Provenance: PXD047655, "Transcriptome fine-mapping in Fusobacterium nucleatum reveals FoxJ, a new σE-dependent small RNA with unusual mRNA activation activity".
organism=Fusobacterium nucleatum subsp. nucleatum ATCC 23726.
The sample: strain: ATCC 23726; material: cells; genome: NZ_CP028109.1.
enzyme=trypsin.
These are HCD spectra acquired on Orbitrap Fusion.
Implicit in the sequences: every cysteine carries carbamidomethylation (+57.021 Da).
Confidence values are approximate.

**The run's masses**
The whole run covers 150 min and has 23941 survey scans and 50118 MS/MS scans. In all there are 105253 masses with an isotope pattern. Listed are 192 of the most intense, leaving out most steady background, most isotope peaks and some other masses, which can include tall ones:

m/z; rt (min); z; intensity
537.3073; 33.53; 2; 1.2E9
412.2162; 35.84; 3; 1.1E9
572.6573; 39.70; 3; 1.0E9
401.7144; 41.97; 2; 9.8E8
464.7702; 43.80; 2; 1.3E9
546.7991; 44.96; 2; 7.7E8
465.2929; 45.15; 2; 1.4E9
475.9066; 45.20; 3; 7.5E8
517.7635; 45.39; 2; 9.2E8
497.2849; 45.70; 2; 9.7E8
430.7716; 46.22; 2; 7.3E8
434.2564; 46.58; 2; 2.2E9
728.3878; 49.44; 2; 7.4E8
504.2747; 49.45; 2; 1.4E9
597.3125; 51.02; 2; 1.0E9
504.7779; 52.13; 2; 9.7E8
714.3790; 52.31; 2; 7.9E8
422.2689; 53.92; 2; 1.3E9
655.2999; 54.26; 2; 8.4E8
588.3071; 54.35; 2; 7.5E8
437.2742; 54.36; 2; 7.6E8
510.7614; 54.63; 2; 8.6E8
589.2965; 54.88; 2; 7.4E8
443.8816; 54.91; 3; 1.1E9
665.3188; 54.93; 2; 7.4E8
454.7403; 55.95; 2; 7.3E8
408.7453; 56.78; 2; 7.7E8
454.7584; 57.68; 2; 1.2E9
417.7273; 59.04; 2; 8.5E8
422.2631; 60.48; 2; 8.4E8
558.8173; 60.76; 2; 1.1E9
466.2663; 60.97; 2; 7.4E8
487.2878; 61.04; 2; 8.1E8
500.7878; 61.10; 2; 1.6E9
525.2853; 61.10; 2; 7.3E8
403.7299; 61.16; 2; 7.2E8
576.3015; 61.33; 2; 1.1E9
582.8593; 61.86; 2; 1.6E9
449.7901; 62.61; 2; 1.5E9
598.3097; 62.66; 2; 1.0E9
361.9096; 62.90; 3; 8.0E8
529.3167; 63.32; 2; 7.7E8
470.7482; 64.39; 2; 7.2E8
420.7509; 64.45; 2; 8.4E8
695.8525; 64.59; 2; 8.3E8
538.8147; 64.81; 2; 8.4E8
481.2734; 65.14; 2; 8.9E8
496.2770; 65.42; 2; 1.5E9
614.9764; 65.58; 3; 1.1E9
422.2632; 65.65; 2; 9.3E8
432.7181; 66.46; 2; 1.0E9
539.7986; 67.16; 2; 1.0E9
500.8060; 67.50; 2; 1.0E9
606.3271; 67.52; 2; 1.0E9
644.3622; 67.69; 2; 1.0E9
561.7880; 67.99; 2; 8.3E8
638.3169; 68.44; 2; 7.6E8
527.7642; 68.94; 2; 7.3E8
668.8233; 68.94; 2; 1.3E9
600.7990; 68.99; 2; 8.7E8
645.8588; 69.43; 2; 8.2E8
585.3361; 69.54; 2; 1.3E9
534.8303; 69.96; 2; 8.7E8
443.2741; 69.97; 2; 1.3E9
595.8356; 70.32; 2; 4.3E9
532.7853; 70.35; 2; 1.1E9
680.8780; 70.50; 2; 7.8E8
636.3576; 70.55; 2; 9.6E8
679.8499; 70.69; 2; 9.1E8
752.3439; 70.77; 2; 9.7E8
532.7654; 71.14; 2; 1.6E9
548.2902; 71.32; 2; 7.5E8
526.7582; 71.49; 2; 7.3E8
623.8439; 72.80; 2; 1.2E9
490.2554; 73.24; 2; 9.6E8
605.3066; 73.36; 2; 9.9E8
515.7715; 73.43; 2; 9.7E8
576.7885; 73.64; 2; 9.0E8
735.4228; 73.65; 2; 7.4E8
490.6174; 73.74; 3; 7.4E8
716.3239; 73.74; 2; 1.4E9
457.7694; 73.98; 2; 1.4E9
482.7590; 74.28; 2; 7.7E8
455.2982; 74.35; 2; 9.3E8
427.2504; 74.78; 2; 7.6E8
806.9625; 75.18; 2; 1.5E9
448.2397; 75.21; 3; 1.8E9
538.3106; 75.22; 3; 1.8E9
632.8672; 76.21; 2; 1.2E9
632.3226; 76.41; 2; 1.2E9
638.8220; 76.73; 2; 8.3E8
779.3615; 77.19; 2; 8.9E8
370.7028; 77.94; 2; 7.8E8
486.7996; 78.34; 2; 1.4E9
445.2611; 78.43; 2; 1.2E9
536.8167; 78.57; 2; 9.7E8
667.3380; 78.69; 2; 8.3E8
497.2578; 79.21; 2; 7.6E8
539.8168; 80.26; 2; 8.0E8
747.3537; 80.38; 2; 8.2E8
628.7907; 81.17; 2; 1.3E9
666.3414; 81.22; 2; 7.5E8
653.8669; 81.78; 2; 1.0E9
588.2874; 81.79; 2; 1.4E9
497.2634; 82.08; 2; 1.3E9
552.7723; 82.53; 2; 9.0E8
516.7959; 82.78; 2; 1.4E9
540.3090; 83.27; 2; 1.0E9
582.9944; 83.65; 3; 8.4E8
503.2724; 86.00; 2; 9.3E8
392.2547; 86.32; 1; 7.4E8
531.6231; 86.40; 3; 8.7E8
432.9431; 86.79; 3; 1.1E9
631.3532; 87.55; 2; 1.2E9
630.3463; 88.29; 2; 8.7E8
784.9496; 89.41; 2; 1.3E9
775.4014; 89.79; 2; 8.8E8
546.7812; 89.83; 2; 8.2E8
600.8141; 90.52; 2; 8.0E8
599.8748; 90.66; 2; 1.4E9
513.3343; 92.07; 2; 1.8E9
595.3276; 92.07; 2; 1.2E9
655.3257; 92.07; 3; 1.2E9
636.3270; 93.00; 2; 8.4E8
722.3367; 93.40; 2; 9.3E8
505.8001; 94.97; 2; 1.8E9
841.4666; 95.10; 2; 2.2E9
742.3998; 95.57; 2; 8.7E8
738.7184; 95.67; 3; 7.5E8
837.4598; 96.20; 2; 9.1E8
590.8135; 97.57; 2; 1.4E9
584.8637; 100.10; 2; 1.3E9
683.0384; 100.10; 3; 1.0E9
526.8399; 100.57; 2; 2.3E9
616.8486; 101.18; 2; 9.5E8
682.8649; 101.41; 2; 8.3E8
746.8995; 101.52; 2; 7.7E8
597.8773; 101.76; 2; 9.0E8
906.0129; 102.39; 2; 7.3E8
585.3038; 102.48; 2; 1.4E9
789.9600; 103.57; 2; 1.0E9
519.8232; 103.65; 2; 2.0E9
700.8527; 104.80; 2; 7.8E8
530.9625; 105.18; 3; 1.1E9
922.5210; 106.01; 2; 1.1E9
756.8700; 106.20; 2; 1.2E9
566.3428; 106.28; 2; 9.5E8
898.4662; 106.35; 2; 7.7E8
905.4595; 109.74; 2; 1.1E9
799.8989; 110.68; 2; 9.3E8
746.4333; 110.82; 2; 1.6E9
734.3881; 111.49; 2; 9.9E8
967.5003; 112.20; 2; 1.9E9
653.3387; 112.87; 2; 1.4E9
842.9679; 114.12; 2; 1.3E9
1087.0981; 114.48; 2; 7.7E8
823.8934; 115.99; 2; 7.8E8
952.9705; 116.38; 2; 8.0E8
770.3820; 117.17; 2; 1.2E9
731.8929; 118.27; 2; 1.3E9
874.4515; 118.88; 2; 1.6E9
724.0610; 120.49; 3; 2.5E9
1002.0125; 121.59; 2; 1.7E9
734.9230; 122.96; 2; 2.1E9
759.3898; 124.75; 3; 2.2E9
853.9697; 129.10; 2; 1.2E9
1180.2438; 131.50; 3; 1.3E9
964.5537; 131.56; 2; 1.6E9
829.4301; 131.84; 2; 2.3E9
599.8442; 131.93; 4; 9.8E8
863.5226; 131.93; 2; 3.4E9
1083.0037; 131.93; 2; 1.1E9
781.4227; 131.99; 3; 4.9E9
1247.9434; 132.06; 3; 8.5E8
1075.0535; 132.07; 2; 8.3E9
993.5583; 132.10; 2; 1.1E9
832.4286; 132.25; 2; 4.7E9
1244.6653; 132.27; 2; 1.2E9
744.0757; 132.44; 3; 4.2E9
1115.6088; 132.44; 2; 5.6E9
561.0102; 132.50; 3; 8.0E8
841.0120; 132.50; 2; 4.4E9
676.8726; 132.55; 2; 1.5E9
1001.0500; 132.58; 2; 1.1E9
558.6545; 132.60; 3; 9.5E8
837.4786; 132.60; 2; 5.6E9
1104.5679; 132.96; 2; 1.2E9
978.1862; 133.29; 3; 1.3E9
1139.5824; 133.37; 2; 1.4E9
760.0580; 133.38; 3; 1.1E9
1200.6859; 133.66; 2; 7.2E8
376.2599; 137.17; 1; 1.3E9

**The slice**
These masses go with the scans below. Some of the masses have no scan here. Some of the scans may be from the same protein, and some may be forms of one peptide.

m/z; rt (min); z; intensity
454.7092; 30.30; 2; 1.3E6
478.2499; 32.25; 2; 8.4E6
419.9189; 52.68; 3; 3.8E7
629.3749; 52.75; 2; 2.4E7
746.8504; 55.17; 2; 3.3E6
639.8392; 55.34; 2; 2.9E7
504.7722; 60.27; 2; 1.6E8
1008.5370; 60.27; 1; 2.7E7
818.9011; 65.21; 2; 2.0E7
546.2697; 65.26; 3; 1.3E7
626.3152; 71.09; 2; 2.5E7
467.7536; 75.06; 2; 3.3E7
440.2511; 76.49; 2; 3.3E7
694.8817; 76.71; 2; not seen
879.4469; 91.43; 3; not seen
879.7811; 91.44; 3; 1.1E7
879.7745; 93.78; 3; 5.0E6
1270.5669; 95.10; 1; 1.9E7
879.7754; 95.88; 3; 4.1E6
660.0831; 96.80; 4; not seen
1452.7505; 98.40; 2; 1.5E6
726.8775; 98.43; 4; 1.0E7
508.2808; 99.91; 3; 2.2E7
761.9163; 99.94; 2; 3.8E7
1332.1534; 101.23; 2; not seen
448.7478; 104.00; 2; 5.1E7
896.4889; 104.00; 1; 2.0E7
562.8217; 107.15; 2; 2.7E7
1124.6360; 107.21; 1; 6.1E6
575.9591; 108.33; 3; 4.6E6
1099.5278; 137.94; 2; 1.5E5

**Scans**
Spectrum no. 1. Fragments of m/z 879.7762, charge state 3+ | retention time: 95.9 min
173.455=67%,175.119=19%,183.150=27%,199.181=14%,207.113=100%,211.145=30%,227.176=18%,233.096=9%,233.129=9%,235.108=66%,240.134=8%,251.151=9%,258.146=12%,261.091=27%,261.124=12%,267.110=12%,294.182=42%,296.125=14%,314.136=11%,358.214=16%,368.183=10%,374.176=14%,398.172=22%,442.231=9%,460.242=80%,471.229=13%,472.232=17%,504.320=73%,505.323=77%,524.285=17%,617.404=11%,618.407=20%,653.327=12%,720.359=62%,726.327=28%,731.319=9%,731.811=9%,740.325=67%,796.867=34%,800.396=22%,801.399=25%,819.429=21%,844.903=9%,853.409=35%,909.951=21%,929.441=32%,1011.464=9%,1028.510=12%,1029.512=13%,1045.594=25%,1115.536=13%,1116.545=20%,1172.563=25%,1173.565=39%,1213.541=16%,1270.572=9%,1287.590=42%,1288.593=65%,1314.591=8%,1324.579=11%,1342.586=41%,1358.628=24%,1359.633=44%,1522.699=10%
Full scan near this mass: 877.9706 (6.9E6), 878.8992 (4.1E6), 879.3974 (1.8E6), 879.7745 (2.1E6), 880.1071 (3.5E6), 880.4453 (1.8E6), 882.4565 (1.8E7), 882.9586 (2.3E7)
What each peak is: y4 (460.24) | b12(2+) (740.33) | y6 (720.36) | b11 (1342.59) | b14(2+) (853.41) | b13(2+) (796.87) | y9 (1045.59) | y7 (819.43) | b15(2+) (909.95) | b10 (1213.54) | int(PSE-H2O) (296.13) | y2-H2O (258.15) | b11-H2O (1324.58) | int(PSE) (314.14) | b12-NH3(2+) (731.81) | y4-H2O (442.23) | b12-H2O(2+) (731.32) | b14-NH3(2+) (844.90) | a11 (1314.59)
Top candidate: EN(deam)NNNRQWGVEHILIVPYPSEK
Assignment confidence: 0.35
Other contenders: ENN(deam)NNRQWGVEHILIVPYPSEK, 0.20; ENNNN(deam)RQWGVEHILIVPYPSEK, 0.15; ENNN(deam)NRQWGVEHILIVPYPSEK, 0.10
Localization is not certain.
Source protein: peptidylprolyl isomerase (HMPREF0397_0661, D5RBS6)

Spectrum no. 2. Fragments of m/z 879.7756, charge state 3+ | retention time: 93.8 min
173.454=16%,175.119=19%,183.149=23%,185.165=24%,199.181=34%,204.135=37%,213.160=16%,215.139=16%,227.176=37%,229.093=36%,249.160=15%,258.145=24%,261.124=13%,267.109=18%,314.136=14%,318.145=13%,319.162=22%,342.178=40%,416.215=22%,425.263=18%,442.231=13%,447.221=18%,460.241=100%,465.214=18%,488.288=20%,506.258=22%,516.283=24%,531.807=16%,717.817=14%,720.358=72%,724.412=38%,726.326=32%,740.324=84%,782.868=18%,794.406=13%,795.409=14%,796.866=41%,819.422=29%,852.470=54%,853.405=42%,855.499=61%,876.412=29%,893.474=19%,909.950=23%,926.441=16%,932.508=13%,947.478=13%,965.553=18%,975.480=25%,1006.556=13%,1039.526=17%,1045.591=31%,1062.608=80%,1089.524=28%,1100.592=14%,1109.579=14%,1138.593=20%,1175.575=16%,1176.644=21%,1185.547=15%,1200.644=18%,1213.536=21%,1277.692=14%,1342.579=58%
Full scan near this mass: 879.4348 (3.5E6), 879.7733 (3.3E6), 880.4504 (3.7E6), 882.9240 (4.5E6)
What each peak is: y4 (460.24) | b12(2+) (740.32) | y6 (720.36) | b11 (1342.58) | b14(2+) (853.41) | b13(2+) (796.87) | y9 (1045.59) | y7 (819.42) | y2-H2O (258.15) | b15(2+) (909.95) | b10 (1213.54) | a10 (1185.55) | int(PSE) (314.14) | y8 (932.51) | y4-H2O (442.23)
Top candidate: EN(deam)NNNRQWGVEHILIVPYPSEK
Assignment confidence: 0.35
Other contenders: ENN(deam)NNRQWGVEHILIVPYPSEK, 0.20; ENNNN(deam)RQWGVEHILIVPYPSEK, 0.15; ENNN(deam)NRQWGVEHILIVPYPSEK, 0.10
Localization is not certain.
Source protein: peptidylprolyl isomerase (HMPREF0397_0661, D5RBS6)

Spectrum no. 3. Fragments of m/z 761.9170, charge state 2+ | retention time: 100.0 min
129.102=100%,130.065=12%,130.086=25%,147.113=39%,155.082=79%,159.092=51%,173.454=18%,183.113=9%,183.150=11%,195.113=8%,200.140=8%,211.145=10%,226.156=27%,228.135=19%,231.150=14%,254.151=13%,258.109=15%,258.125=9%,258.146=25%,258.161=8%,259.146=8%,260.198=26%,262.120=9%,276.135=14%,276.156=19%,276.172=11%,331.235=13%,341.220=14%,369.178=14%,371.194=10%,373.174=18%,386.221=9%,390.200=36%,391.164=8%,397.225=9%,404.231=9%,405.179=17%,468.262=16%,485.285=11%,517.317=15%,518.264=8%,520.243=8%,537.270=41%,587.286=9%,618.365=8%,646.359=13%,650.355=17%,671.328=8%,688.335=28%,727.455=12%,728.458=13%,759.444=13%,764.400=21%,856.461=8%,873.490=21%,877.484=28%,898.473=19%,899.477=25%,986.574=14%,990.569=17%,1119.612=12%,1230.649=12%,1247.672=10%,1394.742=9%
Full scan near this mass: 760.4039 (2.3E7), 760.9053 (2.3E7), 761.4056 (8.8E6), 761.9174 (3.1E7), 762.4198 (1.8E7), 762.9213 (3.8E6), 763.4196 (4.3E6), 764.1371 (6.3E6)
What each peak is: y1-H2O (129.10) | y4 (537.27) | y1 (147.11) | y3 (390.20) | y7 (877.48) | y1-NH3 (130.09) | y2-H2O (258.15) | y6 (764.40) | b7 (873.49) | y2 (276.16) | y3-NH3 (373.17) | int(FQE) (405.18) | y5 (650.36) | y8 (990.57) | int(ILN) (341.22) | b8 (986.57) | b5 (646.36) | b6 (759.44) | y9 (1119.61) | b10-NH3 (1230.65) | b2 (276.17) | int(QEI) (371.19) | y11 (1394.74) | b3 (404.23) | b3-H2O (386.22) | b7-NH3 (856.46) | a5 (618.37) | b2-H2O (258.16) | int(FQEI) (518.26) | int(FNE) (391.16) | y4-NH3 (520.24) | b2-NH3 (259.15)
Top candidate: KFQEILNIFNEK
Assignment confidence: 0.99
Other contenders: none in contention
Source protein: Uncharacterized protein (HMPREF0397_0616, D5RBN1)

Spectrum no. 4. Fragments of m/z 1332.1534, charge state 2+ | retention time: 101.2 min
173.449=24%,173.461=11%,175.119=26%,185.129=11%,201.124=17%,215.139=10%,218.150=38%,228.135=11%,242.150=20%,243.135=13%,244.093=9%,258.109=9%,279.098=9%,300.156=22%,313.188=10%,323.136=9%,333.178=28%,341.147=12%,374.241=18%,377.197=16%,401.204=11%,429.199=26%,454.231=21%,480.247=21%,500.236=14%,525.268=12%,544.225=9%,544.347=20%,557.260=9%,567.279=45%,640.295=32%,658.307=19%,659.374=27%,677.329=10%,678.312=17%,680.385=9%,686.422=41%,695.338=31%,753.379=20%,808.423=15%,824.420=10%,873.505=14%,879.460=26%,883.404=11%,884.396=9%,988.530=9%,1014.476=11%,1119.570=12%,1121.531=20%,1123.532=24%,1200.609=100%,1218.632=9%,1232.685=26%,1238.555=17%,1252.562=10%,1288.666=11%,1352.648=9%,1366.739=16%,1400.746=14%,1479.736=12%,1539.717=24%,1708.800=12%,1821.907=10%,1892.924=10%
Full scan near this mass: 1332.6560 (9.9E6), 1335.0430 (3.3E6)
What each peak is: y5 (567.28) | y2 (218.15) | b7-H2O (640.30) | y6 (695.34) | y3 (333.18) | y8 (879.46) | b4 (429.20) | y10 (1123.53) | b3 (300.16) | y4 (480.25) | int(IQ) (242.15) | b8-H2O (753.38) | b7 (658.31) | y11 (1238.56) | y6-NH3 (678.31) | y2-NH3 (201.12) | y7 (808.42) | b5 (500.24) | int(IE) (243.14) | y13 (1479.74) | y15 (1708.80) | int(LA) (185.13) | a4 (401.20) | int(LN) (228.14) | y6-H2O (677.33) | y17 (1892.92) | b9-H2O (824.42) | int(AIQ) (313.19) | y16 (1821.91) | int(TL) (215.14) | int(EAG) (258.11) | b6 (557.26)
Top candidate: ADIEAGTLALNDKIDEDAIQSFDAK
Assignment confidence: 0.99
Other contenders: none in contention
Source protein: peptidylprolyl isomerase (HMPREF0397_0661, D5RBS6)

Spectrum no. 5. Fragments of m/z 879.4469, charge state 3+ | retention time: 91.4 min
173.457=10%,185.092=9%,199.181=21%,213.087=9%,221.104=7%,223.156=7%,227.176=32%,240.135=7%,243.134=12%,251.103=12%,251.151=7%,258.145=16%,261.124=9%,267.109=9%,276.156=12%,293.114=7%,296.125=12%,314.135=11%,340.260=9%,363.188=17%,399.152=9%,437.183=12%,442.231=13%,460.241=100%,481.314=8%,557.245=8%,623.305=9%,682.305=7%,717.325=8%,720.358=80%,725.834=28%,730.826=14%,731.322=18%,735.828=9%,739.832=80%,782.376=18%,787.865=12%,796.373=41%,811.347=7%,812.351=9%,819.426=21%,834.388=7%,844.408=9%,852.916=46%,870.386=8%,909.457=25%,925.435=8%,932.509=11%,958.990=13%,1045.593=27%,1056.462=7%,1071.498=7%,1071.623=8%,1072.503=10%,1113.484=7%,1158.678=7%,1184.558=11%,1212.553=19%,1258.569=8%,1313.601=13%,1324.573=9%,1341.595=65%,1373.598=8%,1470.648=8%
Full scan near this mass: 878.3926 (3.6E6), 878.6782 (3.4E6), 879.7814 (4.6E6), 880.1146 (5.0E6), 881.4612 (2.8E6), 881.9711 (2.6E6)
What each peak is: y4 (460.24) | b12(2+) (739.83) | y6 (720.36) | b11 (1341.60) | b14(2+) (852.92) | b13(2+) (796.37) | int(IL) (227.18) | y9 (1045.59) | b15(2+) (909.46) | int(IL-CO) (199.18) | y7 (819.43) | b10 (1212.55) | b12-NH3(2+) (731.32) | y3 (363.19) | y2-H2O (258.15) | b12-H2O(2+) (730.83) | a11 (1313.60) | b16(2+) (958.99) | y4-H2O (442.23) | int(PSE-H2O) (296.13) | b13-NH3(2+) (787.87) | y2 (276.16) | a10 (1184.56) | y8 (932.51) | int(PSE) (314.14) | int(ILI) (340.26) | int(PS) (185.09) | y5 (623.31) | b11-NH3 (1324.57) | b14-NH3(2+) (844.41) | int(PY) (261.12) | int(EH) (267.11) | b9(2+) (557.25) | b7 (870.39) | int(HI) (251.15) | b8 (1056.46) | int(HI-CO) (223.16) | b9 (1113.48) | y10 (1158.68)
Top candidate: ENNNNRQWGVEHILIVPYPSEK
Assignment confidence: 0.99
Other contenders: none in contention
Source protein: peptidylprolyl isomerase (HMPREF0397_0661, D5RBS6)

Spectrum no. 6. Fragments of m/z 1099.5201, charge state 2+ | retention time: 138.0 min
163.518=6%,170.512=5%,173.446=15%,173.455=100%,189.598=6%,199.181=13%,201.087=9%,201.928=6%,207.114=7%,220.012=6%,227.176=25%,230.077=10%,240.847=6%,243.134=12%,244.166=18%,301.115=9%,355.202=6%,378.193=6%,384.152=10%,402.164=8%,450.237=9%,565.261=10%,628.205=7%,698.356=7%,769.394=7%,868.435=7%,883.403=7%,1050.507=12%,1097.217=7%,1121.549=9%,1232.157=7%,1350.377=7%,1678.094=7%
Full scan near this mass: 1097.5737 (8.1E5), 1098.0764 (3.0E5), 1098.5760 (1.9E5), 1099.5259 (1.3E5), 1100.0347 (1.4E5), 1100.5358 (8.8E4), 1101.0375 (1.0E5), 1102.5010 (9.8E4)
What each peak is: none
Top candidate: none found

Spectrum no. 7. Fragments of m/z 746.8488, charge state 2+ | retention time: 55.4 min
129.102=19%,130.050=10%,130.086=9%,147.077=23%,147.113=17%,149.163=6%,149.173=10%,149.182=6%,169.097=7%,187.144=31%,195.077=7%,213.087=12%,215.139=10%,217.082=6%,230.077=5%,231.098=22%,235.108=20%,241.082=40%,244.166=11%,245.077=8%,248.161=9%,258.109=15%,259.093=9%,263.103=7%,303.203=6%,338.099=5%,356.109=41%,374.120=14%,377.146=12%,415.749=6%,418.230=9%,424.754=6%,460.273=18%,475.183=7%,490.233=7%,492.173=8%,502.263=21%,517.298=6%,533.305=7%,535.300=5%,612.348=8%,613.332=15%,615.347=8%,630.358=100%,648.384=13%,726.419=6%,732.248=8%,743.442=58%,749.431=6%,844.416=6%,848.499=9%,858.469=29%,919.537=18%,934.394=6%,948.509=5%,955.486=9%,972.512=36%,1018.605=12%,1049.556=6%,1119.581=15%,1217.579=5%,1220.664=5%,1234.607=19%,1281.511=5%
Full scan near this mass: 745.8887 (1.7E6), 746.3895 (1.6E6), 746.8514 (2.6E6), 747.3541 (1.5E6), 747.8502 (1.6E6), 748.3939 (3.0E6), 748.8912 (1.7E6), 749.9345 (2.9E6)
What each peak is: y5 (630.36) | y6 (743.44) | b3-H2O (356.11) | b2-H2O (241.08) | y8 (972.51) | y7 (858.47) | a2 (231.10) | int(DF-CO) (235.11) | y10 (1234.61) | y1-H2O (129.10) | y1 (147.11) | y5-NH3 (613.33) | y9 (1119.58) | b3 (374.12) | int(DFN) (377.15) | y2 (248.16) | b2 (259.09) | y8-NH3 (955.49) | y1-NH3 (130.09) | y5-H2O (612.35) | int(ED) (245.08) | b6-H2O (732.25) | int(DFND) (492.17) | int(DF) (263.10) | int(FNDI) (490.23) | y4 (533.31) | y6-NH3 (726.42) | int(ED-CO) (217.08) | y10-NH3 (1217.58) | int(ND) (230.08)
Top candidate: EEDFNDIPRETK
Assignment confidence: 0.99
Other contenders: none in contention
Source protein: Uncharacterized protein (HMPREF0397_0616, D5RBN1)

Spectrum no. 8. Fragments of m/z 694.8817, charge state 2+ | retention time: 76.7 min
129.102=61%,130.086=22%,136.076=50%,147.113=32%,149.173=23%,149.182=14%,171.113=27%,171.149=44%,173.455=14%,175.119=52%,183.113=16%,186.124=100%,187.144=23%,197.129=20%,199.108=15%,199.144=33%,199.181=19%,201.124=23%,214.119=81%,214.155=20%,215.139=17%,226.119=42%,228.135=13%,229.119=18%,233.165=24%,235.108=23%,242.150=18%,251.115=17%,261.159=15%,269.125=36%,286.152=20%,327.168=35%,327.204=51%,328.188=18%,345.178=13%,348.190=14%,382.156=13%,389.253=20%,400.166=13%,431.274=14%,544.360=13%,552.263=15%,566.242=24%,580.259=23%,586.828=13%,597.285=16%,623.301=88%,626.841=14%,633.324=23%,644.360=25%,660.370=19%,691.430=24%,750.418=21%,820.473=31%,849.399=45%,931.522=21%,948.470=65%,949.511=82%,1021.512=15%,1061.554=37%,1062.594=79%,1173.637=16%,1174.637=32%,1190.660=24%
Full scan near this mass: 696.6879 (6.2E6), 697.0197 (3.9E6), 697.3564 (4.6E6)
What each peak is: y7 (949.51) | y8 (1062.59) | y1 (175.12) | b3 (327.17) | y6 (820.47) | a2 (171.11) | y10(2+) (644.36) | y9 (1190.66) | y5 (691.43) | y9-NH3 (1173.64) | b2 (199.11) | b5-NH3 (552.26) | y3 (431.27) | y9-H2O(2+) (586.83) | y4 (544.36)
Top candidate: TPQIEEFIQKR
Assignment confidence: 0.99
Other contenders: none in contention
Source protein: Uncharacterized protein (HMPREF0397_0616, D5RBN1)
Probably co-isolated: NVLIVTDEDTIR (2+, m/z 694.38): b2 (214.12) | b3 (327.20) | y3 (389.25) | y5 (633.32) | y7 (849.40) | y8 (948.47) | y9 (1061.55) | y10 (1174.64)

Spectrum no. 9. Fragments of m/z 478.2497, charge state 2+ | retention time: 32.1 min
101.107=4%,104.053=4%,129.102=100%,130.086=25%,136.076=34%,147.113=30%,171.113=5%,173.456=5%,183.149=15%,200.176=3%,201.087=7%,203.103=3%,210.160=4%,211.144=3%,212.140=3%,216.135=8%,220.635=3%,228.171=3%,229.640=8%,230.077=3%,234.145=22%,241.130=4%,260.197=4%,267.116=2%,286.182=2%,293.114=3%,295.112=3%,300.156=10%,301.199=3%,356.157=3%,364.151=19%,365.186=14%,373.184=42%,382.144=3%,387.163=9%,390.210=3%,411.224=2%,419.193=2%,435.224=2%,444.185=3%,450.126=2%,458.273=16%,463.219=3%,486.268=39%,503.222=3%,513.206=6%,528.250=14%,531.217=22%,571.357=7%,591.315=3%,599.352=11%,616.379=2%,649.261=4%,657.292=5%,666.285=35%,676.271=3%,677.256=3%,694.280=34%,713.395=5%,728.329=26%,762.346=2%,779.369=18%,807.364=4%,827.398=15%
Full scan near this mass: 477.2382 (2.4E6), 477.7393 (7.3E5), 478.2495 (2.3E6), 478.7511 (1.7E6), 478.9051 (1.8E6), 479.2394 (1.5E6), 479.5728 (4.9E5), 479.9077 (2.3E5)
What each peak is: y1-H2O (129.10) | immonium Y (136.08) | y1 (147.11) | y6 (728.33) | y1-NH3 (130.09) | y2 (234.15) | int(AEY) (364.15) | y7 (827.40) | y3 (365.19) | y4 (528.25) | int(VAE) (300.16) | y2-H2O (216.14) | y5 (657.29) | immonium M (104.05) | a1 (101.11) | b2-H2O (210.16) | int(VAEY) (463.22) | b5 (591.32) | b2-NH3 (211.14) | int(YMS) (382.14) | a2 (200.18) | y6-NH3(2+) (356.16) | b2 (228.17) | b4-NH3 (411.22)
Top candidate: KVAEYMSK
Assignment confidence: 0.99
Other contenders: none in contention
Source protein: peptidylprolyl isomerase (HMPREF0397_0661, D5RBS6)

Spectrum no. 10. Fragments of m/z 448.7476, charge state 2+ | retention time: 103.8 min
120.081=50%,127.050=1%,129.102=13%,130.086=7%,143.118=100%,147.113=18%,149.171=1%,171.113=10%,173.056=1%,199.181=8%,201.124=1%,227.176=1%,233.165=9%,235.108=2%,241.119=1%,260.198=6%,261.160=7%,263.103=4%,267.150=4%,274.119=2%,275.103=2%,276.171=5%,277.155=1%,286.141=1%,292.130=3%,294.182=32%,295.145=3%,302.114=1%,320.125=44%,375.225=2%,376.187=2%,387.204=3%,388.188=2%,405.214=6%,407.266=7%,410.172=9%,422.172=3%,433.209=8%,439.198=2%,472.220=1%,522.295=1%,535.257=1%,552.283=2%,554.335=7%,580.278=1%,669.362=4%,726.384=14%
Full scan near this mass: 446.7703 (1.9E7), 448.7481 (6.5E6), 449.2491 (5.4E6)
What each peak is: a2 (143.12) | immonium F (120.08) | int(GDF) (320.13) | y2 (294.18) | y1 (147.11) | y6 (726.38) | y1-H2O (129.10) | b2 (171.11) | int(FL-CO) (233.17) | int(LGDF) (433.21) | y4 (554.34) | int(FL) (261.16) | y1-NH3 (130.09) | y3 (407.27) | y2-H2O (276.17) | int(DF) (263.10) | y5 (669.36) | int(DF-CO) (235.11) | int(DFL) (376.19) | b5-H2O (472.22) | int(GD) (173.06) | int(LGD) (286.14) | y2-NH3 (277.16)
Top candidate: GLGDFLFK
Assignment confidence: 0.99
Other contenders: none in contention
Source protein: Uncharacterized protein (HMPREF0397_0616, D5RBN1)

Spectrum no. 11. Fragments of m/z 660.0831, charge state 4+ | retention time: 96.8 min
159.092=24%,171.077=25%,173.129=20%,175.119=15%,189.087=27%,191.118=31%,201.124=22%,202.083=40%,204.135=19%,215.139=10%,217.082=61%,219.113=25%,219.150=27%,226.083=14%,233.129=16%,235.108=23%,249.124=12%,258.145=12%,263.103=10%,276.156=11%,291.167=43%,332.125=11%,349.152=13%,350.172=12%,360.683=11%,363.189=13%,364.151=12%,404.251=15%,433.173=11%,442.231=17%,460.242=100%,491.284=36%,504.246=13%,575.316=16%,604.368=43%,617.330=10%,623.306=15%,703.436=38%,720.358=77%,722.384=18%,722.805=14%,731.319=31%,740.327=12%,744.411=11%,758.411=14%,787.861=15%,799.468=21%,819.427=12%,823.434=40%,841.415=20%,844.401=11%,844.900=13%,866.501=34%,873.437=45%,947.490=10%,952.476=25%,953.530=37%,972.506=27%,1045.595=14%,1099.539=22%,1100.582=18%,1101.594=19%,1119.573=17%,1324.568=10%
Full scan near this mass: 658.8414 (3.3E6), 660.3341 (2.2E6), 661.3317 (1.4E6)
What each peak is: y4 (460.24) | y6 (720.36) | b12-H2O(2+) (731.32) | immonium W (159.09) | y18(3+) (722.38) | y4-H2O (442.23) | y5 (623.31) | b13-H2O(2+) (787.86) | y9 (1045.60) | b2-H2O (226.08) | b14-NH3(2+) (844.90) | y3 (363.19) | y2-H2O (258.15) | b12(2+) (740.33) | y7 (819.43) | b14-H2O(2+) (844.40) | y6(2+) (360.68) | y2 (276.16) | b11-H2O (1324.57)
Top candidate: ENNN(deam)NRQWGVEHILIVPYPSEK
Assignment confidence: 0.25
Other contenders: ENN(deam)NNRQWGVEHILIVPYPSEK, 0.25; ENNNN(deam)RQWGVEHILIVPYPSEK, 0.25; ENNNNRQ(deam)WGVEHILIVPYPSEK, 0.05
Source protein: peptidylprolyl isomerase (HMPREF0397_0661, D5RBS6)

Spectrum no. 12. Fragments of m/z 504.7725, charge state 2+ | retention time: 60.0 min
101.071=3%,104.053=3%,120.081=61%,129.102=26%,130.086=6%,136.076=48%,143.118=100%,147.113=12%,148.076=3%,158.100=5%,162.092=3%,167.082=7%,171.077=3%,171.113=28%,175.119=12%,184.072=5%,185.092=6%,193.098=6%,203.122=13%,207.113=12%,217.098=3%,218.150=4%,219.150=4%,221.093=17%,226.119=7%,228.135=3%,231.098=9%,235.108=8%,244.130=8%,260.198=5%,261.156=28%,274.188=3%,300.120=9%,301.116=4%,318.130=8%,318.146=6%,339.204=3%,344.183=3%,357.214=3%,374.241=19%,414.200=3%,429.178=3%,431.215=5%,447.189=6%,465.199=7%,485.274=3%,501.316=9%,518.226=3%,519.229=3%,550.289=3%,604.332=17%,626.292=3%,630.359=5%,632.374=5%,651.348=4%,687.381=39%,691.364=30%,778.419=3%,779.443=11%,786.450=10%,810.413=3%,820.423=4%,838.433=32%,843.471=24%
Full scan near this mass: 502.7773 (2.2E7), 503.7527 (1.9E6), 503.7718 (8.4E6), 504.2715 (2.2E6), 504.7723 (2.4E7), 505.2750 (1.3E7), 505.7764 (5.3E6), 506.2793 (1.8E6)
What each peak is: a2 (143.12) | immonium F (120.08) | y7 (838.43) | y6 (691.36) | y2 (261.16) | b2 (171.11) | y1-H2O (129.10) | y3 (374.24) | y5 (604.33) | y1 (147.11) | int(FS-CO) (207.11) | int(STE-H2O) (300.12) | int(TE) (231.10) | int(STE) (318.13) | int(FS) (235.11) | y2-NH3 (244.13) | int(FSTE) (465.20) | y1-NH3 (130.09) | int(STEL) (431.22) | y7-H2O (820.42) | int(TEL) (344.18) | y4-H2O (485.27) | int(LN) (228.14) | int(FS-H2O) (217.10) | y3-NH3 (357.21)
Top candidate: AVFSTELNK
Assignment confidence: 0.99
Other contenders: none in contention
Source protein: peptidylprolyl isomerase (HMPREF0397_0661, D5RBS6)

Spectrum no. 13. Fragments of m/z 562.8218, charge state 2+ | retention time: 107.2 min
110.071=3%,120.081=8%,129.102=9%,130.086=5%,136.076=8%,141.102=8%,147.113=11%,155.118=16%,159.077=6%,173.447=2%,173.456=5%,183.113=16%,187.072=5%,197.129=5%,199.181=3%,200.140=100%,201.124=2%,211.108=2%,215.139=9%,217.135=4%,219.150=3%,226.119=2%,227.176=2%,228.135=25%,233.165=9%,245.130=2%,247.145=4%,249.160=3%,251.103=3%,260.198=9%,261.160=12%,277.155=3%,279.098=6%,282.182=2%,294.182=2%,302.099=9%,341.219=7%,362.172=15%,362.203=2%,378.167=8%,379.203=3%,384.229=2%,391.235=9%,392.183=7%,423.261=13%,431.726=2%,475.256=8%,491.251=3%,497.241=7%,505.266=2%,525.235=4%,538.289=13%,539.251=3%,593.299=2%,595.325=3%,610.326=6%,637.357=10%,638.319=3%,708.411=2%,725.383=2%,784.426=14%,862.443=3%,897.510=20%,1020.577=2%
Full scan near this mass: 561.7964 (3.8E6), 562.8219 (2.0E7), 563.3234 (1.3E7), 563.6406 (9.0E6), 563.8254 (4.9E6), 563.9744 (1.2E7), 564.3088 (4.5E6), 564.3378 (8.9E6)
What each peak is: a2 (200.14) | b2 (228.14) | y7 (897.51) | int(FVD) (362.17) | y6 (784.43) | y3 (423.26) | y4 (538.29) | int(LF) (261.16) | y1 (147.11) | y5 (637.36) | y1-H2O (129.10) | y2 (260.20) | int(LF-CO) (233.17) | int(LFVD) (475.26) | immonium F (120.08) | int(VDY) (378.17) | immonium Y (136.08) | int(DYL) (392.18) | b3 (341.22) | int(DY) (279.10) | y1-NH3 (130.09) | int(FVDY) (525.24) | int(FV) (247.15) | int(YL-CO) (249.16) | int(DY-CO) (251.10) | int(VDYL) (491.25) | int(FV-CO) (219.15) | int(IL-CO) (199.18) | int(YL) (277.16) | int(IL) (227.18) | b2-NH3 (211.11)
Top candidate: NILFVDYLK
Assignment confidence: 0.99
Other contenders: none in contention
Source protein: Uncharacterized protein (HMPREF0397_0616, D5RBN1)

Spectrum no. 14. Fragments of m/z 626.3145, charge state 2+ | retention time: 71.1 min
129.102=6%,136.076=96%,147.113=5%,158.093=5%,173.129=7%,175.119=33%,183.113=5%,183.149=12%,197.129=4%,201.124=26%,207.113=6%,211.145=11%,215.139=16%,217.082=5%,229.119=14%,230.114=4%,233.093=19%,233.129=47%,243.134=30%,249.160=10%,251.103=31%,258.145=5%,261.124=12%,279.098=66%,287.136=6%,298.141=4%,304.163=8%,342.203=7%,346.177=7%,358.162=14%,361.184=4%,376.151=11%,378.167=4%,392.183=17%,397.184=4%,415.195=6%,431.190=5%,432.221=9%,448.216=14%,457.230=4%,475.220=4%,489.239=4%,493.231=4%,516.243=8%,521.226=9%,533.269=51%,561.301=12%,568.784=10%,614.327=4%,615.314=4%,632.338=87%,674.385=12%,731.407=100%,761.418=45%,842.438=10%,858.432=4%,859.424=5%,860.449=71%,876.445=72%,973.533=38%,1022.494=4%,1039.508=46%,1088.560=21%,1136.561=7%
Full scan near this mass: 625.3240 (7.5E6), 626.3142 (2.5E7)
What each peak is: y6 (731.41) | immonium Y (136.08) | y5 (632.34) | y7 (860.45) | b2 (279.10) | y4 (533.27) | y8 (973.53) | y1 (175.12) | a2 (251.10) | int(LE) (243.13) | int(VT) (201.12) | y9 (1088.56) | b3 (392.18) | int(LE-CO) (215.14) | int(DL) (229.12) | int(DLE) (358.16) | y7-H2O (842.44) | y3 (432.22) | b4 (521.23) | y4-NH3 (516.24) | y2 (304.16) | int(LEV) (342.20) | int(VT-CO) (173.13) | y2-NH3 (287.14) | y3-NH3 (415.20) | y1-NH3 (158.09) | int(VT-H2O) (183.11) | y5-NH3 (615.31) | int(TQ) (230.11) | int(DLEV) (457.23) | y5-H2O (614.33) | a4 (493.23)
Top candidate: YDLEVVTQER
Assignment confidence: 0.70
Other contenders: YDIEVVTQER, 0.25
Leucine and isoleucine cannot be told apart here.
Source protein: Uncharacterized protein (HMPREF0397_0616, D5RBN1)

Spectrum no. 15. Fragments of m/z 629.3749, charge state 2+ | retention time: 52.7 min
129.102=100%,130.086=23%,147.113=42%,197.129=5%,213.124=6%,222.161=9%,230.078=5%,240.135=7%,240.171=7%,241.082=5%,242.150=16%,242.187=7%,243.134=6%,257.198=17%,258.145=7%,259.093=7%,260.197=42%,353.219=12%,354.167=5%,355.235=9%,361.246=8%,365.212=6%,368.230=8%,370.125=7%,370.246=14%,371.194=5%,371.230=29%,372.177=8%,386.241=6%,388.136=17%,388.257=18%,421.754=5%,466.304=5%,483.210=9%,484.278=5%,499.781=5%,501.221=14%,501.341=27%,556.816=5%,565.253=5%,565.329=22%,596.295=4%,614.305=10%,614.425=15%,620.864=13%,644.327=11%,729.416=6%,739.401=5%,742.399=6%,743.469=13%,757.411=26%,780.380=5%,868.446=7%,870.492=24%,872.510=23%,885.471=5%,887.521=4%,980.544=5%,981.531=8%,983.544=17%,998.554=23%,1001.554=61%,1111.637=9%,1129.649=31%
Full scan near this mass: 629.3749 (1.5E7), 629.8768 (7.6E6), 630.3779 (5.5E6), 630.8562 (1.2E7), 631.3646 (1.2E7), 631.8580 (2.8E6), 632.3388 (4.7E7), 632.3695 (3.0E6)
What each peak is: y1-H2O (129.10) | y8 (1001.55) | y1 (147.11) | y2 (260.20) | y9 (1129.65) | y3-NH3 (371.23) | y4 (501.34) | b6 (757.41) | b7 (870.49) | b8 (998.55) | y7 (872.51) | y1-NH3 (130.09) | y9(2+) (565.33) | y3 (388.26) | y8-H2O (983.54) | int(EEE) (388.14) | b2 (257.20) | int(LQ) (242.15) | y5 (614.43) | int(EEEI) (501.22) | y3-H2O (370.25) | y6 (743.47) | parent-NH3(2+) (620.86) | b5 (644.33) | int(ILQ) (355.24) | b9 (1111.64) | b3-H2O (368.23) | int(EEI) (372.18) | b8-NH3 (981.53) | b2-NH3 (240.17) | int(EE) (259.09) | y2-H2O (242.19) | int(KE-H2O) (240.14) | int(EEE-H2O) (370.13) | int(KE) (258.15) | a6 (729.42) | int(EI) (243.13) | b3 (386.24) | int(EE-H2O) (241.08) | y9-NH3(2+) (556.82) | b8(2+) (499.78) | b8-H2O (980.54) | int(EILQ) (484.28) | b6-H2O (739.40) | int(EEI-H2O) (354.17)
Top candidate: KKEEEILQLK
Assignment confidence: 0.99
Other contenders: none in contention
Source protein: Uncharacterized protein (HMPREF0397_0616, D5RBN1)

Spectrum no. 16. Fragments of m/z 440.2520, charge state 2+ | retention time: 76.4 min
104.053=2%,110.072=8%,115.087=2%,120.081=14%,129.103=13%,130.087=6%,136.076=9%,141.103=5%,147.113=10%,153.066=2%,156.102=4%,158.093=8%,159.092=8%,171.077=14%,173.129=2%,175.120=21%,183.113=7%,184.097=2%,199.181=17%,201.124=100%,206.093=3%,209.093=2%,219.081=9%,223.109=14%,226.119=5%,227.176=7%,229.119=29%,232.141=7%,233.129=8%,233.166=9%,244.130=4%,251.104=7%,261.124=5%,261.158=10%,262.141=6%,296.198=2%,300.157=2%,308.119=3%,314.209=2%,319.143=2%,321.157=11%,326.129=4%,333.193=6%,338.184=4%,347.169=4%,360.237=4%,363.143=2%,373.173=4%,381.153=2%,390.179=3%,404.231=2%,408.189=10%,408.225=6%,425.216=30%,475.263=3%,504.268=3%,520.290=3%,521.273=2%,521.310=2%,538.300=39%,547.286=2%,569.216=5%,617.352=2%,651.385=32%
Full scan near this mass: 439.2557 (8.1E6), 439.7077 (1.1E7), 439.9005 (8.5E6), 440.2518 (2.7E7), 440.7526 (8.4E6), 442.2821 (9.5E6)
What each peak is: a2 (201.12) | y4 (538.30) | y5 (651.39) | y3 (425.22) | b2 (229.12) | y1 (175.12) | int(LL-CO) (199.18) | int(SY-CO) (223.11) | y2-NH3 (321.16) | y3-NH3 (408.19) | immonium Y (136.08) | y1-NH3 (158.09) | int(SY) (251.10) | int(LL) (227.18) | y2 (338.18) | y4-H2O (520.29) | y4-NH3 (521.27) | a3 (314.21)
Top candidate: DLLISYR
Assignment confidence: 0.99
Other contenders: none in contention
Source protein: Uncharacterized protein (HMPREF0397_0616, D5RBN1)
Probably co-isolated: GMHNEILIFNK (3+, m/z 439.23): y1 (147.11) | y2 (261.16) | b3 (326.13) | y3 (408.23) | y4 (521.31) | b5 (569.22)

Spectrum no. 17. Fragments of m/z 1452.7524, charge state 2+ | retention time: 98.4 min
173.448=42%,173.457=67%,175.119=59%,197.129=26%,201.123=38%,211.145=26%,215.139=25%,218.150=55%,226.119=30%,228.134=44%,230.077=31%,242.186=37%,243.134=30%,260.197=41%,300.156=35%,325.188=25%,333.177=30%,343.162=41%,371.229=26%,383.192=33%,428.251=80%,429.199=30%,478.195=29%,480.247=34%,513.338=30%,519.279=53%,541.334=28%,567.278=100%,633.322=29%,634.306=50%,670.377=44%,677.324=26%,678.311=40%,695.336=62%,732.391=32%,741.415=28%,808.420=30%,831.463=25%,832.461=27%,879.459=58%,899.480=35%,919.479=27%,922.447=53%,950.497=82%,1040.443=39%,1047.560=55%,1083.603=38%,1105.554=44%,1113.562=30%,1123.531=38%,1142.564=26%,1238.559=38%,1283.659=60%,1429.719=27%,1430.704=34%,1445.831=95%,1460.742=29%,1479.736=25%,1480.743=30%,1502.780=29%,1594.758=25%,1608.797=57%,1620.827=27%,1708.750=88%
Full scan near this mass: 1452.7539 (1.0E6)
Compared with scan 4, this peptide measures about 241.20 Da heavier. Shared peaks include scan 4's y4, y5, y6, y7, y8, y10, y11 and y13.
What each peak is: y5 (567.28) | b4 (428.25) | y6 (695.34) | y8 (879.46) | y2 (218.15) | b6 (670.38) | int(LND) (343.16) | y6-NH3 (678.31) | y11 (1238.56) | y2-NH3 (201.12) | b11 (1083.60) | y10 (1123.53) | b2 (242.19) | b9 (899.48) | int(ADI) (300.16) | y4 (480.25) | int(ADIE) (429.20) | y13 13C (1480.74) | y3 (333.18) | a5 (513.34) | y7 (808.42) | int(QSFD) (478.20) | b5 (541.33) | b7 (741.42) | y6-H2O (677.32) | y14 (1594.76) | y13 (1479.74)
Top candidate: IKADIEAGTLALNDKIDEDAIQSFDAK
Assignment confidence: 0.99
Other contenders: none in contention
Source protein: peptidylprolyl isomerase (HMPREF0397_0661, D5RBS6)

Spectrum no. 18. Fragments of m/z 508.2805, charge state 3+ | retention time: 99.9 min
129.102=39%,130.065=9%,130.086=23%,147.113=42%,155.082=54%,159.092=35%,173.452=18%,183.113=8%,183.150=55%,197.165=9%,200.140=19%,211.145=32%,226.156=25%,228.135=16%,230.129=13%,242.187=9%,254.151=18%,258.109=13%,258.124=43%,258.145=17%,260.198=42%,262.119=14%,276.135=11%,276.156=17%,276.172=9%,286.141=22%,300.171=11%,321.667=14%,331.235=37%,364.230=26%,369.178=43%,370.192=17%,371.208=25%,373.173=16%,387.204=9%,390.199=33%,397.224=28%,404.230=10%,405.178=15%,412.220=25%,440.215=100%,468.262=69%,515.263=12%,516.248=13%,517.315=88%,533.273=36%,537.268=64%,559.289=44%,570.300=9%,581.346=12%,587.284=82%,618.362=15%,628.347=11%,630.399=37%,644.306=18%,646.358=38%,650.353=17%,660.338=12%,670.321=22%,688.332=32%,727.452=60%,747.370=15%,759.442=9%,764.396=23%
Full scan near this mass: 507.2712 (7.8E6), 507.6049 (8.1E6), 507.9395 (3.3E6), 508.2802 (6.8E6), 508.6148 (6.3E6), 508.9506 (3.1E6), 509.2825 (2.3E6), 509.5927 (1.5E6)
Same neutral mass as scan 3, in a different charge state and at about the same time. Shared peaks include scan 3's b5, b6, y1, y2, y3, y4, y5 and y6.
What each peak is: y4 (537.27) | y1 (147.11) | y1-H2O (129.10) | b5 (646.36) | b4 (533.27) | y3 (390.20) | y6 (764.40) | y1-NH3 (130.09) | y5 (650.35) | y2-H2O (258.15) | y2 (276.16) | y3-NH3 (373.17) | int(FQE) (405.18) | y6-NH3 (747.37) | a5 (618.36) | b4-NH3 (516.25) | b4-H2O (515.26) | b5-H2O (628.35) | b3 (404.23) | b3-NH3 (387.20) | b6 (759.44) | b2 (276.17)
Top candidate: KFQEILNIFNEK
Assignment confidence: 0.99
Other contenders: none in contention
Source protein: Uncharacterized protein (HMPREF0397_0616, D5RBN1)

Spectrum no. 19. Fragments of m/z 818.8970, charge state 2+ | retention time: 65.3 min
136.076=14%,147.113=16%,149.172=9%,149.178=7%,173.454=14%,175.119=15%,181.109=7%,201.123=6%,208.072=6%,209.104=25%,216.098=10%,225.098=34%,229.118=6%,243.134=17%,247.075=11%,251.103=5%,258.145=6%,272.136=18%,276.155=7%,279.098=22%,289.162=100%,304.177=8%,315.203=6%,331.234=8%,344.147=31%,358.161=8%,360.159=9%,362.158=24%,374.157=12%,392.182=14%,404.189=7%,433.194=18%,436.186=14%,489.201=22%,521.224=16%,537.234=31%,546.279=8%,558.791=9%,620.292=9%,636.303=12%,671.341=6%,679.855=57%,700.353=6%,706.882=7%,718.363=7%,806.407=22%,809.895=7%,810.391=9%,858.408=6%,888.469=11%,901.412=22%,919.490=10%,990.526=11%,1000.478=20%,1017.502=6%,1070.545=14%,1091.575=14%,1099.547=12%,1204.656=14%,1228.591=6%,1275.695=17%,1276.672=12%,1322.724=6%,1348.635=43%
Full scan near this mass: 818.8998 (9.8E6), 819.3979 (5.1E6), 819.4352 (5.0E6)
What each peak is: y2 (289.16) | y11(2+) (679.86) | b11 (1348.64) | b2 (279.10) | y7-NH3 (901.41) | y8-NH3 (1000.48) | y2-NH3 (272.14) | int(LE) (243.13) | b4 (521.22) | y1 (175.12) | b3 (392.18) | immonium Y (136.08) | y9-NH3 (1099.55) | parent-NH3(2+) (810.39) | y9(2+) (558.79) | b5 (620.29) | int(DLE) (358.16) | parent-H2O(2+) (809.90) | y3 (404.19) | int(DL) (229.12) | int(VT) (201.12) | y10-NH3 (1228.59) | y11-NH3(2+) (671.34) | y8 (1017.50) | a2 (251.10)
Top candidate: YDLEVVTQERDNR
Assignment confidence: 0.99
Other contenders: none in contention
Source protein: Uncharacterized protein (HMPREF0397_0616, D5RBN1)
Probably co-isolated: SHHALTAIGLVTCEK (2+, m/z 818.93): y1 (147.11) | b2 (225.10) | y2 (276.16) | b3 (362.16) | b4 (433.19) | y3 (436.19) | y4 (537.23) | b5 (546.28) | y5 (636.30) | b7 (718.36) | y7 (806.41) | b9 (888.47) | y8 (919.49) | y9 (990.53) | y10 (1091.58) | y11 (1204.66) | y12 (1275.70)

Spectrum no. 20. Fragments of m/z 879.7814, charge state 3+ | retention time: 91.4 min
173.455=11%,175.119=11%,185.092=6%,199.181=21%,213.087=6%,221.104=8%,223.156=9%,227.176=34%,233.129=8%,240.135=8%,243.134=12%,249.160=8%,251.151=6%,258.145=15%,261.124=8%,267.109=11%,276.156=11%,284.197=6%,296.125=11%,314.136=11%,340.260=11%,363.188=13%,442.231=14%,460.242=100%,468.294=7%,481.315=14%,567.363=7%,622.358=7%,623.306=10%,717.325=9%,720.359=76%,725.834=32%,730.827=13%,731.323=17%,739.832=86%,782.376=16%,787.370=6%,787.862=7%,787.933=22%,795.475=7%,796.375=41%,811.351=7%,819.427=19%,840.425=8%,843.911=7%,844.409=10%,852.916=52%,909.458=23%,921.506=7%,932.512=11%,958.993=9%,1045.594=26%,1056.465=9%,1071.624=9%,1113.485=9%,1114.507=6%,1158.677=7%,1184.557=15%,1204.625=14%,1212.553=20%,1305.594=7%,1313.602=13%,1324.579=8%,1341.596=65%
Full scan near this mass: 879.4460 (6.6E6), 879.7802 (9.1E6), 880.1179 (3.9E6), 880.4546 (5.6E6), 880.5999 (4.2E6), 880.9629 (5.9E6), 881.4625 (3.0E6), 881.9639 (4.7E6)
What each peak is: y4 (460.24) | b12(2+) (739.83) | y6 (720.36) | b11 (1341.60) | b14(2+) (852.92) | b13(2+) (796.38) | int(IL) (227.18) | y9 (1045.59) | b15(2+) (909.46) | int(IL-CO) (199.18) | b10 (1212.55) | y7 (819.43) | b12-NH3(2+) (731.32) | y2-H2O (258.15) | a10 (1184.56) | y4-H2O (442.23) | a11 (1313.60) | b12-H2O(2+) (730.83) | y3 (363.19) | y8 (932.51) | int(PSE-H2O) (296.13) | int(ILI) (340.26) | y2 (276.16) | int(EH) (267.11) | int(PSE) (314.14) | b14-NH3(2+) (844.41) | y5 (623.31) | b9 (1113.49) | b8 (1056.47) | b16(2+) (958.99) | int(HI-CO) (223.16) | b11-NH3 (1324.58) | int(PY) (261.12) | int(PY-CO) (233.13) | b13-NH3(2+) (787.86) | y10 (1158.68) | b14-H2O(2+) (843.91) | int(HI) (251.15) | int(PS) (185.09) | b13-H2O(2+) (787.37)
Top candidate: ENNNNRQWGVEHILIVPYPSEK selected as M+1
Assignment confidence: 0.99
Other contenders: none in contention
Source protein: peptidylprolyl isomerase (HMPREF0397_0661, D5RBS6)

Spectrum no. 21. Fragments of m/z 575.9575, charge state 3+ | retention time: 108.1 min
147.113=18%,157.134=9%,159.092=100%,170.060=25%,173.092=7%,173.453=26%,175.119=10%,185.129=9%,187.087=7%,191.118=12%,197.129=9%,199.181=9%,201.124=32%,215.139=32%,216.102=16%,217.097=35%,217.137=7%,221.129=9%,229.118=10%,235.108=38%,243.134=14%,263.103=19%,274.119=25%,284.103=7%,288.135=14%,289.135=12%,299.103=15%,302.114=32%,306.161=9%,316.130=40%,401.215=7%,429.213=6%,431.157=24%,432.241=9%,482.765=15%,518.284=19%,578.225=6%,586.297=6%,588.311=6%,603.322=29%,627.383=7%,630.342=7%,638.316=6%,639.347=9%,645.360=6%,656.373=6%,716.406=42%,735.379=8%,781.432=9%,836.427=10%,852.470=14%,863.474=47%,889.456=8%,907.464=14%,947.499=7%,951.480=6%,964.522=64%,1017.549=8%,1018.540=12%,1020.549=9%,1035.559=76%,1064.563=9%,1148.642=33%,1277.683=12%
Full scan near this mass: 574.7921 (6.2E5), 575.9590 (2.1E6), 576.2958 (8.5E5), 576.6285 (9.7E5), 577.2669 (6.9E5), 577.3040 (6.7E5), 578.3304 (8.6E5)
What each peak is: immonium W (159.09) | y9 (1035.56) | y8 (964.52) | y7 (863.47) | y6 (716.41) | int(WE) (316.13) | a2 (235.11) | y10 (1148.64) | int(DW) (302.11) | int(EI-CO) (215.14) | y5 (603.32) | int(DW-CO) (274.12) | int(DWE) (431.16) | y9(2+) (518.28) | b2 (263.10) | y1 (147.11) | y8(2+) (482.77) | int(WE-CO) (288.14) | int(EI) (243.13) | y9-NH3 (1018.54) | y11 (1277.68) | int(IA-CO) (157.13) | int(IA) (185.13) | y11(2+) (639.35) | y7(2+) (432.24) | y9-H2O (1017.55) | int(AT) (173.09) | y8-NH3 (947.50) | y11-H2O(2+) (630.34) | b4 (578.23) | y5-NH3 (586.30) | int(WEI) (429.21)
Top candidate: FDWEIATFINRGEK
Assignment confidence: 0.99
Other contenders: none in contention
Source protein: Uncharacterized protein (HMPREF0397_0616, D5RBN1)

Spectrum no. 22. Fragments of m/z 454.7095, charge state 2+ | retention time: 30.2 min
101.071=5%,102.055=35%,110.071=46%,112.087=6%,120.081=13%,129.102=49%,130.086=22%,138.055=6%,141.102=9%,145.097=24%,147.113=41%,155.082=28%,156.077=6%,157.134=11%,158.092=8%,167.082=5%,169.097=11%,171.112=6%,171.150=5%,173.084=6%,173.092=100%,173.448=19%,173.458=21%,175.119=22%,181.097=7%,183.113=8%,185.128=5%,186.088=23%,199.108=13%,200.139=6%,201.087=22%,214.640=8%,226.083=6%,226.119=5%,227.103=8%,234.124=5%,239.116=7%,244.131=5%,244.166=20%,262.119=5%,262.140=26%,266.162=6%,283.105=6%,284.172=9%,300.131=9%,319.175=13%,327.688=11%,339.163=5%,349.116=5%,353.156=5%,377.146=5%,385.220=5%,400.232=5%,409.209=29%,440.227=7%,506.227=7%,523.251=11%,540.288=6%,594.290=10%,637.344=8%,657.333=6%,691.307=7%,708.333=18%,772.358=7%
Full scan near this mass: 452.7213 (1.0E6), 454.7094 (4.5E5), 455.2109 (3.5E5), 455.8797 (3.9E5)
What each peak is: a2 (173.09) | y1-H2O (129.10) | y1 (147.11) | immonium E (102.06) | y3 (409.21) | y2 (262.14) | y1-NH3 (130.09) | b2 (201.09) | y6 (708.33) | immonium F (120.08) | y4 (523.25) | y5 (594.29) | int(NAN) (300.13) | y4-NH3 (506.23) | y6-NH3 (691.31) | y2-H2O (244.13) | int(NFD) (377.15)
Top candidate: AENANFDK
Assignment confidence: 0.99
Other contenders: none in contention
Source protein: peptidylprolyl isomerase (HMPREF0397_0661, D5RBS6)

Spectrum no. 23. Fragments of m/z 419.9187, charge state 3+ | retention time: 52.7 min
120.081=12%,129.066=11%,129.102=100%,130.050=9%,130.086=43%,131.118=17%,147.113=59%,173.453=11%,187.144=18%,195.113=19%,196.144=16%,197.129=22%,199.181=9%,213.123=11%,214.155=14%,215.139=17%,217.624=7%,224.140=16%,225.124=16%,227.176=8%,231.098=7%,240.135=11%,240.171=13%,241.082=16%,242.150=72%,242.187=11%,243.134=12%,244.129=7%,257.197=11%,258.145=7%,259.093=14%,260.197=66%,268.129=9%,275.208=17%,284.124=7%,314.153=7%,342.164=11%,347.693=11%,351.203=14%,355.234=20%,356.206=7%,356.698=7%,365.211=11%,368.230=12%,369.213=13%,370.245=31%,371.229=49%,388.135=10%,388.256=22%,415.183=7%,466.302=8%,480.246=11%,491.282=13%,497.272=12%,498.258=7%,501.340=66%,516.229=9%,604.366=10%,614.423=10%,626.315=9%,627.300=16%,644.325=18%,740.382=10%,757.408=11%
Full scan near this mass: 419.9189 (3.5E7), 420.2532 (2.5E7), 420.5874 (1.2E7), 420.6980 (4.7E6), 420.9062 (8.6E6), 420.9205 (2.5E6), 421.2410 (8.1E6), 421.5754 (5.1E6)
The same neutral mass as scan 15, in a different charge state and at about the same time. Shared peaks include that scan's b2, b5, b6, y1, y2, y3, y4 and y5.
What each peak is: b2(2+) (129.10) | int(LQ) (242.15) | y4 (501.34) | y2 (260.20) | y1 (147.11) | y3-NH3 (371.23) | y1-NH3 (130.09) | y3-H2O (370.25) | y3 (388.26) | int(ILQ) (355.23) | b5 (644.33) | int(EI-CO) (215.14) | int(EE-H2O) (241.08) | b5-NH3 (627.30) | int(EI-H2O) (225.12) | int(EE) (259.09) | int(LQ-CO) (214.16) | b2-NH3 (240.17) | b3-NH3 (369.21) | b3-H2O (368.23) | b4-H2O (497.27) | int(EI) (243.13) | b6 (757.41) | y2-H2O (242.19) | b2 (257.20) | y5 (614.42) | b6-NH3 (740.38) | int(EEE) (388.14) | int(IL-CO) (199.18) | int(KEEE) (516.23) | b5-H2O (626.32) | int(IL) (227.18) | b4(2+) (258.15) | b4-NH3 (498.26) | int(EE-CO) (231.10) | b5-NH3(2+) (314.15)
Top candidate: KKEEEILQLK
Assignment confidence: 0.99
Other contenders: none in contention
Source protein: Uncharacterized protein (HMPREF0397_0616, D5RBN1)

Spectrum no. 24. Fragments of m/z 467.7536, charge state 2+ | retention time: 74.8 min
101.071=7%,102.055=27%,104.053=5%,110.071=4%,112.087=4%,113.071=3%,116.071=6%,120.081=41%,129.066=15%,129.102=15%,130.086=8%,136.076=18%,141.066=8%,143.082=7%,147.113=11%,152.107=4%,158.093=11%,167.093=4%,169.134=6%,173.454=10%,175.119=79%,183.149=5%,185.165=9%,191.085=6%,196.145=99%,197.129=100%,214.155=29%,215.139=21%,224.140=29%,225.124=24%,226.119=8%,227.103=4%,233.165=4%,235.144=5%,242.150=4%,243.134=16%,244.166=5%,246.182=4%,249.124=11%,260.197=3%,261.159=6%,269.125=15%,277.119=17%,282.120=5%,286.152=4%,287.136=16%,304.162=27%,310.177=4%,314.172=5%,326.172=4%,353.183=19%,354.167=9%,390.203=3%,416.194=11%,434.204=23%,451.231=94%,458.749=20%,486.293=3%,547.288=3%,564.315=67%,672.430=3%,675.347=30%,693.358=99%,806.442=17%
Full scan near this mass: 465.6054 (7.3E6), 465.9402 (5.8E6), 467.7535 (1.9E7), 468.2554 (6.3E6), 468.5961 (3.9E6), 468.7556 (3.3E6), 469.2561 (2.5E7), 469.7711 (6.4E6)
What each peak is: y5 (693.36) | y3 (451.23) | y1 (175.12) | y4 (564.32) | immonium F (120.08) | y5-H2O (675.35) | a2 (214.16) | b2-H2O (224.14) | y2 (304.16) | immonium E (102.06) | b2-NH3 (225.12) | y3-NH3 (434.20) | int(LE-CO) (215.14) | parent-H2O(2+) (458.75) | b3-H2O (353.18) | int(FE) (277.12) | y6 (806.44) | int(LE) (243.13) | y2-NH3 (287.14) | int(FE-CO) (249.12) | y1-NH3 (158.09) | b3-NH3 (354.17) | a1 (101.07) | int(IF) (261.16) | b2 (242.15) | int(IF-CO) (233.17) | immonium R-NH3 (112.09) | y2-H2O (286.15) | int(EIF) (390.20) | y4-NH3 (547.29)
Top candidate: QLEIFER
Assignment confidence: 0.99
Other contenders: none in contention
Source protein: Uncharacterized protein (HMPREF0397_0616, D5RBN1)

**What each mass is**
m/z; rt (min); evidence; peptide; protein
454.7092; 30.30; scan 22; AENANFDK; peptidylprolyl isomerase (D5RBS6)
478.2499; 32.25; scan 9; KVAEYMSK; peptidylprolyl isomerase (D5RBS6)
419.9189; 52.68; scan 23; KKEEEILQLK; Uncharacterized protein (D5RBN1)
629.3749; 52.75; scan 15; KKEEEILQLK; Uncharacterized protein (D5RBN1)
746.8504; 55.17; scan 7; EEDFNDIPRETK; Uncharacterized protein (D5RBN1)
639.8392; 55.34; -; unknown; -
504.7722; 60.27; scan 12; AVFSTELNK; peptidylprolyl isomerase (D5RBS6)
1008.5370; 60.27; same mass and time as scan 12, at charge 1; AVFSTELNK; peptidylprolyl isomerase (D5RBS6)
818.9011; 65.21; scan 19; YDLEVVTQERDNR; Uncharacterized protein (D5RBN1)
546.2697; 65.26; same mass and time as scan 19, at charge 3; YDLEVVTQERDNR; Uncharacterized protein (D5RBN1)
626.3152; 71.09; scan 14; YDLEVVTQER (I or L uncertain); Uncharacterized protein (D5RBN1)
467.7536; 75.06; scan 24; QLEIFER; Uncharacterized protein (D5RBN1)
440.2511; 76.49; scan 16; DLLISYR; Uncharacterized protein (D5RBN1)
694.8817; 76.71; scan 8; TPQIEEFIQKR; Uncharacterized protein (D5RBN1)
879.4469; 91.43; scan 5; ENNNNRQWGVEHILIVPYPSEK; peptidylprolyl isomerase (D5RBS6)
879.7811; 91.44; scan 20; ENNNNRQWGVEHILIVPYPSEK selected as M+1; peptidylprolyl isomerase (D5RBS6)
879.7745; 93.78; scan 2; EN(deam)NNNRQWGVEHILIVPYPSEK (site uncertain); peptidylprolyl isomerase (D5RBS6)
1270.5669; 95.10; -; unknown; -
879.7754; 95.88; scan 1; EN(deam)NNNRQWGVEHILIVPYPSEK (site uncertain); peptidylprolyl isomerase (D5RBS6)
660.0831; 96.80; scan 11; ENNN(deam)NRQWGVEHILIVPYPSEK (uncertain); peptidylprolyl isomerase (D5RBS6)
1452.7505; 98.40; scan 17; IKADIEAGTLALNDKIDEDAIQSFDAK; peptidylprolyl isomerase (D5RBS6)
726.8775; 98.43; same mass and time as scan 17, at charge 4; IKADIEAGTLALNDKIDEDAIQSFDAK; peptidylprolyl isomerase (D5RBS6)
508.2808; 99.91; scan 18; KFQEILNIFNEK; Uncharacterized protein (D5RBN1)
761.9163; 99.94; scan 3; KFQEILNIFNEK; Uncharacterized protein (D5RBN1)
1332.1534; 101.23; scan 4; ADIEAGTLALNDKIDEDAIQSFDAK; peptidylprolyl isomerase (D5RBS6)
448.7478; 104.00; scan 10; GLGDFLFK; Uncharacterized protein (D5RBN1)
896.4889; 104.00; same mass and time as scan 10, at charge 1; GLGDFLFK; Uncharacterized protein (D5RBN1)
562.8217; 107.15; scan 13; NILFVDYLK; Uncharacterized protein (D5RBN1)
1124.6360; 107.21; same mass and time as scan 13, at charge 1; NILFVDYLK; Uncharacterized protein (D5RBN1)
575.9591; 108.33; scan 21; FDWEIATFINRGEK; Uncharacterized protein (D5RBN1)
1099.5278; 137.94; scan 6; unknown; -

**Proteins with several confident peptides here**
- Scans 1, 2, 4, 5, 9, 11, 12, 17, 20 and 22: 6 peptides of peptidylprolyl isomerase (HMPREF0397_0661, D5RBS6). These scans cover residues 425-446, 458-484, 504-512, 534-541 and 554-561 of its 563 residues.
- Scans 3, 7, 8, 10, 13, 14, 15, 16, 18, 19, 21, 23 and 24: 11 peptides of Uncharacterized protein (HMPREF0397_0616, D5RBN1). These scans cover residues 2-9, 28-50, 55-61, 75-81, 103-135, 152-165 and 206-216 of its 225 residues.